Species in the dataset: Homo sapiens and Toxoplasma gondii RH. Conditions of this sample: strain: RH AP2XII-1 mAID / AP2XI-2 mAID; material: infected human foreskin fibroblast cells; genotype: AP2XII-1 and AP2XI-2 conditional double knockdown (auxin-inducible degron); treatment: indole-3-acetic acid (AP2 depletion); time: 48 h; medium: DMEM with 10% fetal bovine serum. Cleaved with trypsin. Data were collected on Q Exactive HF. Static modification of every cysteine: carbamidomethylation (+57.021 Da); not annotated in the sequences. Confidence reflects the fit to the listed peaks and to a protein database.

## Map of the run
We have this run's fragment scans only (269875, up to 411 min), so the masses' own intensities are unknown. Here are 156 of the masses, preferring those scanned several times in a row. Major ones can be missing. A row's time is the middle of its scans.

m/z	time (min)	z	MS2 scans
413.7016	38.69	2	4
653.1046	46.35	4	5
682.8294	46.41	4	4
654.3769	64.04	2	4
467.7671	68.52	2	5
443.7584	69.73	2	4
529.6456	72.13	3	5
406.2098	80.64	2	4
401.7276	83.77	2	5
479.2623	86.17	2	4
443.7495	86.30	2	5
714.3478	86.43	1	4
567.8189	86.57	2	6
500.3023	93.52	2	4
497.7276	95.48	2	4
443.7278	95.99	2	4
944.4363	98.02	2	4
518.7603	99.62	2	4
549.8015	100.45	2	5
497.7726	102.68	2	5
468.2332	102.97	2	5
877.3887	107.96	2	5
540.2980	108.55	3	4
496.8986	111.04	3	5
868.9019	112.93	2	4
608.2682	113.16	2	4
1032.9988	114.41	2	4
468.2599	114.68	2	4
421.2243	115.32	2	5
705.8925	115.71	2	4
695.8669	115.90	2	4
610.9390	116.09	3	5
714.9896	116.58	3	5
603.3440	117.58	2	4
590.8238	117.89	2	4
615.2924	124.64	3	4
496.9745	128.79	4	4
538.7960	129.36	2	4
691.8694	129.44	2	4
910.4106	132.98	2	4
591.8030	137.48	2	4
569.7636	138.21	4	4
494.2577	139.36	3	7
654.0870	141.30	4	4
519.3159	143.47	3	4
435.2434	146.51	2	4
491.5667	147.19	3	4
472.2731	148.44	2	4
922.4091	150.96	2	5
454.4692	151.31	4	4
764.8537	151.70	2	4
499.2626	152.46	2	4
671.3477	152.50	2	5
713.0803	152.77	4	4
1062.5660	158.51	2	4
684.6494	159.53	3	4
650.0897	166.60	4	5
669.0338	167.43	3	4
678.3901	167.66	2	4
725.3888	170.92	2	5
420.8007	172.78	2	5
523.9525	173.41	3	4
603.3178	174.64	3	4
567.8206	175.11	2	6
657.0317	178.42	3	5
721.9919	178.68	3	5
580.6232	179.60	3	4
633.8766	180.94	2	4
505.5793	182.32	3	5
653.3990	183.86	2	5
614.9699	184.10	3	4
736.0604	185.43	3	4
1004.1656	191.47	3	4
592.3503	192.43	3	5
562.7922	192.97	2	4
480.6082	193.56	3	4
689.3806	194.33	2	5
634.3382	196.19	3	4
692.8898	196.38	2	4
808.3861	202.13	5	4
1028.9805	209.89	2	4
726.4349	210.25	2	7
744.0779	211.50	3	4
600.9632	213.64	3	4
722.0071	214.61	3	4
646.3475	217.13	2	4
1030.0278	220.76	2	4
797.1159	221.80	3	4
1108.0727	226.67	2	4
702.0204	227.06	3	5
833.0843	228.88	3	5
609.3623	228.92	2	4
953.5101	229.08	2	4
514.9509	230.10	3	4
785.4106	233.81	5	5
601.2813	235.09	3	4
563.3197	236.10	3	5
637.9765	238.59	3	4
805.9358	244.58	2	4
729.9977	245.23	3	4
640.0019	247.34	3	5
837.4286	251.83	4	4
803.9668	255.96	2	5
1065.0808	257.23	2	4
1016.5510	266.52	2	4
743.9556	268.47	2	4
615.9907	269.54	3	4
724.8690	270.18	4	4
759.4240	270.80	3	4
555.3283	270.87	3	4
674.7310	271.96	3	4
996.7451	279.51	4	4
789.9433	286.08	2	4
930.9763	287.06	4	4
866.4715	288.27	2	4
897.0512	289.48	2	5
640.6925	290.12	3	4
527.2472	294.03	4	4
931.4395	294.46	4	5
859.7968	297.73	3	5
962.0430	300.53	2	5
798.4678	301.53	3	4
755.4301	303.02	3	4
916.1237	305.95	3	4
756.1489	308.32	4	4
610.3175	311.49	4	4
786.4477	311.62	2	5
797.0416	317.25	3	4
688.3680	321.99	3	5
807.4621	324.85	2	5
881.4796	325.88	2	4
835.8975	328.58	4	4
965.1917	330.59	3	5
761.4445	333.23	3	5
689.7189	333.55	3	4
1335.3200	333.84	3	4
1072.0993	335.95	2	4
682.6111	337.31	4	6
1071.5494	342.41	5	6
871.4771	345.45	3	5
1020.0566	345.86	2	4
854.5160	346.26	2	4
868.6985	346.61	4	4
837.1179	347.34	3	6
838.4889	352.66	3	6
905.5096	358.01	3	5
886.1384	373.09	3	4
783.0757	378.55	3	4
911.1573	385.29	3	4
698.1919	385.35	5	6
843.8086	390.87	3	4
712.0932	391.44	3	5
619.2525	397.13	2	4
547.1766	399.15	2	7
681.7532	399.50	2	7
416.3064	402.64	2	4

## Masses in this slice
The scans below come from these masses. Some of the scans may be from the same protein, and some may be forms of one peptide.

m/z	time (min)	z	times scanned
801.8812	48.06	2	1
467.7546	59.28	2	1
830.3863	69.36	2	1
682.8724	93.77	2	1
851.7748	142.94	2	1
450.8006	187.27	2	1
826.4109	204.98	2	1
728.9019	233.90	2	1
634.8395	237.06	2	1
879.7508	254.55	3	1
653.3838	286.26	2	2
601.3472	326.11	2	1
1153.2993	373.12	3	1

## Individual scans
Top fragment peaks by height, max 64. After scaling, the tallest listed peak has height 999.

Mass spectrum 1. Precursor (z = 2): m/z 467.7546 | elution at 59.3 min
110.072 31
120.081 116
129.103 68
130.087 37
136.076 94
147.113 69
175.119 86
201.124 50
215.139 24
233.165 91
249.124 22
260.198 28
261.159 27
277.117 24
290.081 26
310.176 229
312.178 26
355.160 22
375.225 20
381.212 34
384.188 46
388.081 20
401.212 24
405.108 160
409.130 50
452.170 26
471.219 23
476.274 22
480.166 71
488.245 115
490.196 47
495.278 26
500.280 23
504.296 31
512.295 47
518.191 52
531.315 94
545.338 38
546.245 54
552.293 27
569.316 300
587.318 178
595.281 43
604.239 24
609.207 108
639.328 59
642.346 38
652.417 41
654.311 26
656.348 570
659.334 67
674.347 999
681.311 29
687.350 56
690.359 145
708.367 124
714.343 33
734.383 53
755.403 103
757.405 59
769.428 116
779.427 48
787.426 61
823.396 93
Candidates:
#1 FLSVSPER, 0.99
Source protein: DNA-directed RNA polymerase I RPAC1 (BN1205_108810, B6KLD3, Toxoplasma gondii)
Fragment ions: y1 +R 175.119, y3 +PE 401.212, y4 +S 488.245, y5 +V 587.318, y6 +S 674.347, y7 +L 787.426, b2 +FL 261.159, y3-NH3 384.188, y4-NH3 471.219, y6-H2O 656.348, y7-H2O 769.428, a2 233.165, internal LS 201.124, immonium F 120.081

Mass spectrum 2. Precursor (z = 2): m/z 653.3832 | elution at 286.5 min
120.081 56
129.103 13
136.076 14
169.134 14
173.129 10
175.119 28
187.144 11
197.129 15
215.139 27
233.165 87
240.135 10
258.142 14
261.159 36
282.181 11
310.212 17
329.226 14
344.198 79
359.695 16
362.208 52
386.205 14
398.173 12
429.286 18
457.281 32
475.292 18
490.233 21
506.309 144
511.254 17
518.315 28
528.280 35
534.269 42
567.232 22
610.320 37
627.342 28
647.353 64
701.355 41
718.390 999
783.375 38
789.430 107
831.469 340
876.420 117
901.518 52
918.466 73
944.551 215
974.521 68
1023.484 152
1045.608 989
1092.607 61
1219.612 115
Candidates:
#1 FITLLPDAFLR, 0.99
Source protein: Hydrolase, NUDIX family protein (BN1205_068460, V4ZKH4, Toxoplasma gondii)
Fragment ions: y1 +R 175.119, y4 +AFL 506.309, y6 +PD 718.390, y6++ 359.695, y7 +L 831.469, y8 +L 944.551, y9 +T 1045.608, b2 +FI 261.159, b3 +T 362.208, b4 +L 475.292, y6-NH3 701.355, b3-H2O 344.198, b4-H2O 457.281, a2 233.165, internal IT-CO 187.144, internal IT-H2O 197.129, internal IT 215.139, immonium F 120.081
Likely interfering peptide: ISVNNVLPVFDNLMQQK [z=3] - b5 528.280, y4 534.269, b6 627.342, y5 647.353, y7 876.420, y10 1219.612

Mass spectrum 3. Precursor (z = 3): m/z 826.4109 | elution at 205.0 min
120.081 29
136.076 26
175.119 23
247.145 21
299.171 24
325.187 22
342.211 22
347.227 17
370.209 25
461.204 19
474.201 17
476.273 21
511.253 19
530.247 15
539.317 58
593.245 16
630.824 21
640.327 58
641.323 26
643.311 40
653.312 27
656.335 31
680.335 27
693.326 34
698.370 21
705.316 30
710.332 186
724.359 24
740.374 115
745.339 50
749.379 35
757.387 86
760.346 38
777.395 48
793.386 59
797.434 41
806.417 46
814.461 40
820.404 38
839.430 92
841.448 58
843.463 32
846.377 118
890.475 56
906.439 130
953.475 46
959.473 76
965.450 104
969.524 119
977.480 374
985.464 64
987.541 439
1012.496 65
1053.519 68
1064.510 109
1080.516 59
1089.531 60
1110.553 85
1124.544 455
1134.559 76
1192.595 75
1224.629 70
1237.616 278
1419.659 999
Candidates:
#1 LANALGSETSLPSFELHEFEER via the M+1 peak, 0.80
#2 other, 0.20
Source protein: Hydrolase, NUDIX family protein (BN1205_068460, V4ZKH4, Toxoplasma gondii), if the peptide is right
Fragment ions: y1 +R 175.119, y6 846.377, y11 1419.659, y11++ 710.332, y19++ 1089.531, b3 +LAN 299.171, b4 +A 370.209, y19-H2O++ 1080.516, b9-H2O 839.430, parent-NH3+++ 820.404, internal PSFE 461.204, immonium F 120.081

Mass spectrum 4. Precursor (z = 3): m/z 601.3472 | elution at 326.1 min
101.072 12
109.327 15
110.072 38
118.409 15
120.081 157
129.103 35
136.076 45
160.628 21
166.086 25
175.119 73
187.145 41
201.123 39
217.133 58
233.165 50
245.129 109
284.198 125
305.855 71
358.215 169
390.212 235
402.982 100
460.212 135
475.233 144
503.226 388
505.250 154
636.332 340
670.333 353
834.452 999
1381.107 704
Candidates:
#1 LGLIPFIVDPTALNYR, 0.90
Source protein: DNA-directed RNA polymerase I RPAC1 (BN1205_108810, B6KLD3, Toxoplasma gondii)
Fragment ions: y1 +R 175.119, y7 834.452, y8++ +D 475.233, b3 +LGL 284.198, internal IPF 358.215, immonium F 120.081, immonium Y 136.076

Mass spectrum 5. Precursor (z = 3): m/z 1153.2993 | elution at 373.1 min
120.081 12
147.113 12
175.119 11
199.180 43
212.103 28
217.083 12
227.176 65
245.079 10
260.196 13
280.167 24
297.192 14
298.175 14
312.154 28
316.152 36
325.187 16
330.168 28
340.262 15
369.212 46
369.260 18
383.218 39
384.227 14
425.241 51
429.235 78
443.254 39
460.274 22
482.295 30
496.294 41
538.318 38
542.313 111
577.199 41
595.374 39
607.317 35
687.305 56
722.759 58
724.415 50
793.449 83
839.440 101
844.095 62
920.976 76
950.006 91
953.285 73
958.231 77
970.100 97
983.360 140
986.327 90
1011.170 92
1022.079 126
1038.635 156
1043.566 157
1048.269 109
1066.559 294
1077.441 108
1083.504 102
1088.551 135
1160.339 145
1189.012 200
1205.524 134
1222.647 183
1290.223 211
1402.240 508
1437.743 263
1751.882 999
Candidates:
#1 ILISEVPTVAIETVQIWQNTGVVQDEVLAHR, 0.90
Source protein: DNA-directed RNA polymerase I RPAC1 (BN1205_108810, B6KLD3, Toxoplasma gondii)
Fragment ions: y1 +R 175.119, y3 +AH 383.218, y4 +L 496.294, y5 +V 595.374, y6 +E 724.415, y7 +D 839.440, y9 +VQ 1066.559, y11 +GV 1222.647, y13 +NT 1437.743, y15 +WQ 1751.882, y25++ 1402.240, b2 +IL 227.176, b3 +I 340.262, y19-NH3++ 1088.551, b5-H2O 538.318, a2 199.180, internal SE 217.083, internal DE 245.079, internal VPT-H2O 280.167, internal VPT 298.175, internal ISE-H2O 312.154, internal SEV 316.152, internal ISE 330.168, internal PTVA 369.212, internal GVVQ 384.227, internal ISEV 429.235, internal PTVAI 482.295

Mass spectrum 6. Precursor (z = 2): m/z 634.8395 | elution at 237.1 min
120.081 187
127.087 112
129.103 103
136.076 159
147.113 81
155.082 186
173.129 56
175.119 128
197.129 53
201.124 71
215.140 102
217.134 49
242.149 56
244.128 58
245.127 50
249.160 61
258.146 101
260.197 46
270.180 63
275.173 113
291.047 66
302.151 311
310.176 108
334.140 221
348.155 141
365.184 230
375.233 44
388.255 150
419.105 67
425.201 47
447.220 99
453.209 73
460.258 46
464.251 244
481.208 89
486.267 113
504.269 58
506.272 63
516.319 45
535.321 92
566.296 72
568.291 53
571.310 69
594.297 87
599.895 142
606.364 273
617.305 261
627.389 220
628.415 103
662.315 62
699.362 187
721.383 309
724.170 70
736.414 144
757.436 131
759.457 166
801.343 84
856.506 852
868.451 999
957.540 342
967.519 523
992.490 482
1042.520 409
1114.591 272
Candidates:
#1 GPFVFDAFLQK, 0.99
Source protein: Hydrolase, NUDIX family protein (BN1205_068460, V4ZKH4, Toxoplasma gondii)
Fragment ions: y1 +K 147.113, y2 +Q 275.173, y3 +L 388.255, y4 +F 535.321, y5 +A 606.364, y6 +D 721.383, y7 +F 868.451, y8 +V 967.519, y9 +F 1114.591, b2 +GP 155.082, b3 +F 302.151, y1-H2O 129.103, y2-NH3 258.146, a2 127.087, internal FDA 334.140, internal DAFL 447.220, internal FDAF 481.208, immonium F 120.081
Likely interfering peptide: SVGMIAGGTGITPMLQVIR [z=3] - y1 175.119, b3 244.128, y5 628.415, y6 759.457, y7 856.506

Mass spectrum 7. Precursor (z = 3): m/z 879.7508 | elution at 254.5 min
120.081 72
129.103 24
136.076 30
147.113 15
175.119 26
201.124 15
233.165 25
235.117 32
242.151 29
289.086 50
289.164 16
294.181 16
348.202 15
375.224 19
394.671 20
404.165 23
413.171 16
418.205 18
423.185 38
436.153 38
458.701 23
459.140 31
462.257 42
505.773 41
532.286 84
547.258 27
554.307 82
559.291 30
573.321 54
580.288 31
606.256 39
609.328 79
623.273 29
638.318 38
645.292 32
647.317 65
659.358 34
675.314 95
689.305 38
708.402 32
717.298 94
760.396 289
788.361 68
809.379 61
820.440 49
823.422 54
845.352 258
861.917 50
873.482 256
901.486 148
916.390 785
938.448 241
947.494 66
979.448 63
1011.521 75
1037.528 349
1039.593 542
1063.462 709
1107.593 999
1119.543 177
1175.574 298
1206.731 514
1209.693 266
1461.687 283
Candidates:
#1 HTNSGGYAGAFLSSSYVDDVFSIDK, 0.90
Source protein: DNA-directed RNA polymerase I RPAC1 (BN1205_108810, B6KLD3, Toxoplasma gondii)
Fragment ions: y1 +K 147.113, y3 +ID 375.224, y4 +S 462.257, y5 +F 609.328, y6 +V 708.402, y7 +D 823.422, y8 +D 938.448, y9 +V 1037.528, y13 1461.687, b7 717.298, b8++ +A 394.671, b9 +G 845.352, b9++ 423.185, b10 +A 916.390, b10++ 458.701, b11 +F 1063.462, y1-H2O 129.103, a7 689.305, immonium F 120.081, immonium Y 136.076

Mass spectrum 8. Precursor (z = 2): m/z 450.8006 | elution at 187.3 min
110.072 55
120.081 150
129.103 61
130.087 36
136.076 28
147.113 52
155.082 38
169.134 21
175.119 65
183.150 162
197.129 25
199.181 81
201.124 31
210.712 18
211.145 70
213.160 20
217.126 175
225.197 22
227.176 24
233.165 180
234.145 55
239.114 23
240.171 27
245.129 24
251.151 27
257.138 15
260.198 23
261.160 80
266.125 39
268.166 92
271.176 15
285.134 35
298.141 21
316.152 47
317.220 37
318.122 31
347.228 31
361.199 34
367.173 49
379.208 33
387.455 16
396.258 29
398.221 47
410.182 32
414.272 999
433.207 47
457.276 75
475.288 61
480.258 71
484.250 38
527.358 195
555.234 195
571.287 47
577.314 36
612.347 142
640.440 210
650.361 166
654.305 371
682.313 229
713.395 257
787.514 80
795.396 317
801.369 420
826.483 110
Candidates:
#1 LFIIPGIK, 0.99
Source protein: Hydrolase, NUDIX family protein (BN1205_068460, V4ZKH4, Toxoplasma gondii)
Fragment ions: y1 +K 147.113, y2 +I 260.198, y3 +G 317.220, y4 +P 414.272, y5 +I 527.358, y6 +I 640.440, y7 +F 787.514, b2 +LF 261.160, y1-H2O 129.103, y1-NH3 130.087, a2 233.165, internal IPG 268.166, immonium F 120.081

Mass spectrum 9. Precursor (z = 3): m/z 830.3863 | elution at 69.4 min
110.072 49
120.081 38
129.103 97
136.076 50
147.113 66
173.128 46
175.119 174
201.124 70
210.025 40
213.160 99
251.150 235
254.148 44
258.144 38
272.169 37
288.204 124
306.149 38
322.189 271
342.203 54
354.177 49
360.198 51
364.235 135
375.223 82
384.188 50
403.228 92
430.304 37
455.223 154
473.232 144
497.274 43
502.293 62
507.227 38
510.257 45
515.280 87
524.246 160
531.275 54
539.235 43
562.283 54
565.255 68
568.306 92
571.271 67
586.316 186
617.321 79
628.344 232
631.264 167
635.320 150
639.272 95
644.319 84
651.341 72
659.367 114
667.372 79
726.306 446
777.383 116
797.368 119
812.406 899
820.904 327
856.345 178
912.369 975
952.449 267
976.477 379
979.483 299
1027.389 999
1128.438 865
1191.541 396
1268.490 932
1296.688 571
Candidates:
#1 KEYGM[Oxidation]TYNDFFM[Oxidation]VLTDVDLR, 0.55
#2 other, 0.45
Source protein: Coiled-coil domain-containing protein 80 (CCDC80, Q76M96, Homo sapiens), if the peptide is right
Fragment ions: y1 +R 175.119, y2 +L 288.204, y3 +D 403.228, y4 +V 502.293, y5 +D 617.321, b2 +KE 258.144, b6 726.306, immonium F 120.081, immonium Y 136.076

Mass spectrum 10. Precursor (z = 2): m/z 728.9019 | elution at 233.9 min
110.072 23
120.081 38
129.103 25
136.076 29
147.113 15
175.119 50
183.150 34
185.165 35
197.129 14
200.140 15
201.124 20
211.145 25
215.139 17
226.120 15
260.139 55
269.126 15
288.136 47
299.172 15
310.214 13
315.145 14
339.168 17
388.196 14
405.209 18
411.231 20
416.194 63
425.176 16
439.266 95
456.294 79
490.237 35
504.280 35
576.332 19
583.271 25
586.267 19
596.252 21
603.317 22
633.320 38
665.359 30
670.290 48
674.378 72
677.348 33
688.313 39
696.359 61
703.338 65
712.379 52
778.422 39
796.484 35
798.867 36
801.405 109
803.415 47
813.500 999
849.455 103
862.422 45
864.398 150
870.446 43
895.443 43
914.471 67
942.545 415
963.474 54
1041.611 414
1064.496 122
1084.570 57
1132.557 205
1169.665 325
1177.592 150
Candidates:
#1 TWQVEPFIPALR, 0.99
Source protein: Hydrolase, NUDIX family protein (BN1205_068460, V4ZKH4, Toxoplasma gondii)
Fragment ions: y1 +R 175.119, y4 +PAL 456.294, y7 +PFI 813.500, y8 +E 942.545, y9 +V 1041.611, y10 +Q 1169.665, b2 +TW 288.136, b3 +Q 416.194, y4-NH3 439.266, y10-H2O++ 576.332, a2 260.139, a3 388.196, internal IP-CO 183.150, internal IP 211.145, internal WQ 315.145, immonium F 120.081

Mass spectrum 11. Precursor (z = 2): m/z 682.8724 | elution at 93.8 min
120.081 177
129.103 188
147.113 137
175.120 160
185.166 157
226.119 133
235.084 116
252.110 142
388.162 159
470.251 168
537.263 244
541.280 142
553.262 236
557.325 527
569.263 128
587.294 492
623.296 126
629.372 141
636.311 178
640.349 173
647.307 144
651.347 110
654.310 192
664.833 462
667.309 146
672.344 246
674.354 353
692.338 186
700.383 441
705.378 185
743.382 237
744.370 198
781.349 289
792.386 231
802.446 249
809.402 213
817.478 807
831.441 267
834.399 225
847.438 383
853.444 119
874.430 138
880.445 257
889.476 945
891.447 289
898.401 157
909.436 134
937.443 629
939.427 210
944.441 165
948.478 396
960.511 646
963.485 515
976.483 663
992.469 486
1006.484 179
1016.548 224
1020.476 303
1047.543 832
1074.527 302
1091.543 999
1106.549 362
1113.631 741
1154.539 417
Candidates:
#1 NHPQMIAVLVDK, 0.45
#2 other, 0.55
Source protein: Nuclear cap-binding protein subunit 1 (NCBP1, Q09161, Homo sapiens), if the peptide is right
Fragment ions: y1 +K 147.113, y10 1113.631, y10++ 557.325, b2 +NH 252.110, b7 792.386, b8 +V 891.447, y1-H2O 129.103, b2-NH3 235.084, b8-NH3 874.430, parent-NH3++ 674.354

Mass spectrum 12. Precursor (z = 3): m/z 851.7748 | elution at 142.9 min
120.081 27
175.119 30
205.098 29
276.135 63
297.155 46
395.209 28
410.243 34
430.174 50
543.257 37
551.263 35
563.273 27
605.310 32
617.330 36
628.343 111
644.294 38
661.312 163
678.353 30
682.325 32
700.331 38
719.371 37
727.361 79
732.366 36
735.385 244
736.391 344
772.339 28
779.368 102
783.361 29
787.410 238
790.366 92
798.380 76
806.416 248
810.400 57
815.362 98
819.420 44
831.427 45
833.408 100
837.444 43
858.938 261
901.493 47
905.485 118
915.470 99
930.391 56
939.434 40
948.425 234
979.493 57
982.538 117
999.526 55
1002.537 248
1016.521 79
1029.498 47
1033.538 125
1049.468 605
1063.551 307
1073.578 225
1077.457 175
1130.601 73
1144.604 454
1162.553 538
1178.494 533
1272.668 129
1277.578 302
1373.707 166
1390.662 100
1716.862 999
Candidates:
#1 GPVSSPAGALPEAFQAATSQGTRPQK, 0.90
Source protein: Hydrolase, NUDIX family protein (BN1205_068460, V4ZKH4, Toxoplasma gondii)
Fragment ions: y8 901.493, y9 +T 1002.537, y10 +A 1073.578, y11 +A 1144.604, y12 +Q 1272.668, y15++ +EAF 810.400, y16 +P 1716.862, y16++ 858.938, y17++ +L 915.470, y19++ +GA 979.493, b10 837.444, b12 +PE 1063.551, b10-H2O 819.420, internal PAGA 297.155, immonium F 120.081

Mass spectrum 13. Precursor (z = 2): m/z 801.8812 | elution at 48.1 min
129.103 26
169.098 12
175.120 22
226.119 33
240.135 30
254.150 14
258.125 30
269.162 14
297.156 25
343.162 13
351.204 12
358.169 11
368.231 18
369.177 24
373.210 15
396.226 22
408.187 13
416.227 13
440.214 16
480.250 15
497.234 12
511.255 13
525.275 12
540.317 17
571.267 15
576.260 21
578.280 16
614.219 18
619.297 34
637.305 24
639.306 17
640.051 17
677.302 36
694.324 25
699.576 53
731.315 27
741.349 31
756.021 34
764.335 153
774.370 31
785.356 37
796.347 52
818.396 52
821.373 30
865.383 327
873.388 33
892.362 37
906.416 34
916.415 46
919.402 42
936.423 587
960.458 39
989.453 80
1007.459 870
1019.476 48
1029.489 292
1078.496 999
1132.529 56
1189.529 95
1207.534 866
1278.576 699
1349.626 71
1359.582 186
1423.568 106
Candidates:
#1 VGPAAEAAATSTCGPSR, 0.99
Source protein: Hydrolase, NUDIX family protein (BN1205_068460, V4ZKH4, Toxoplasma gondii)
Fragment ions: y1 +R 175.120, y4 +GPS 416.227, y5 +C 576.260, y6 +T 677.302, y7 +S 764.335, y8 +T 865.383, y9 +A 936.423, y10 +A 1007.459, y11 +A 1078.496, y12 +E 1207.534, y13 +A 1278.576, y14 +A 1349.626, b3 +VGP 254.150, b5 +AA 396.226, b6 +E 525.275, y9-NH3 919.402, y10-H2O 989.453, y12-H2O 1189.529, a2 129.103, a5 368.231, internal PA 169.098, internal GPA 226.119, internal PAA 240.135, internal GPAA 297.156, internal AAEA 343.162, internal PAAE 369.177, internal PAAEA 440.214, internal PAAEAA 511.255

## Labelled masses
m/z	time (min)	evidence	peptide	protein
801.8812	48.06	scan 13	VGPAAEAAATSTCGPSR	Hydrolase, NUDIX family protein (V4ZKH4)
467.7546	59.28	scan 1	FLSVSPER	DNA-directed RNA polymerase I RPAC1 (B6KLD3)
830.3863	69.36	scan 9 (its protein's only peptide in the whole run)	KEYGM[Oxidation]TYNDFFM[Oxidation]VLTDVDLR (uncertain)	CCDC80, if the peptide is right (rests on one peptide)
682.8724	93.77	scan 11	NHPQMIAVLVDK (only a guess)	NCBP1, if the peptide is right
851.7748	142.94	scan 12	GPVSSPAGALPEAFQAATSQGTRPQK	Hydrolase, NUDIX family protein (V4ZKH4)
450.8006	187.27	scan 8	LFIIPGIK	Hydrolase, NUDIX family protein (V4ZKH4)
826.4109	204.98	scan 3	LANALGSETSLPSFELHEFEER via the M+1 peak (uncertain)	Hydrolase, NUDIX family protein (V4ZKH4), if the peptide is right
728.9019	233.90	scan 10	TWQVEPFIPALR	Hydrolase, NUDIX family protein (V4ZKH4)
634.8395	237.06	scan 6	GPFVFDAFLQK	Hydrolase, NUDIX family protein (V4ZKH4)
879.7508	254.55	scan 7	HTNSGGYAGAFLSSSYVDDVFSIDK	DNA-directed RNA polymerase I RPAC1 (B6KLD3)
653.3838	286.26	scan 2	FITLLPDAFLR	Hydrolase, NUDIX family protein (V4ZKH4)
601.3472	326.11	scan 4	LGLIPFIVDPTALNYR	DNA-directed RNA polymerase I RPAC1 (B6KLD3)
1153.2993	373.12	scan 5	ILISEVPTVAIETVQIWQNTGVVQDEVLAHR	DNA-directed RNA polymerase I RPAC1 (B6KLD3)

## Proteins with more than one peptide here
- Scans 1, 4, 5 and 7: 4 peptides of DNA-directed RNA polymerase I RPAC1 (BN1205_108810, B6KLD3, Toxoplasma gondii). These scans cover residues 30-54, 63-70 and 89-135 of its 346 residues.
- Scans 2, 6, 8, 10, 12 and 13: 6 peptides of Hydrolase, NUDIX family protein (BN1205_068460, V4ZKH4, Toxoplasma gondii). These scans cover residues 174-190, 677-687, 833-840, 889-900, 998-1023 and 1588-1598 of its 2063 residues. Scan 3 may belong here too.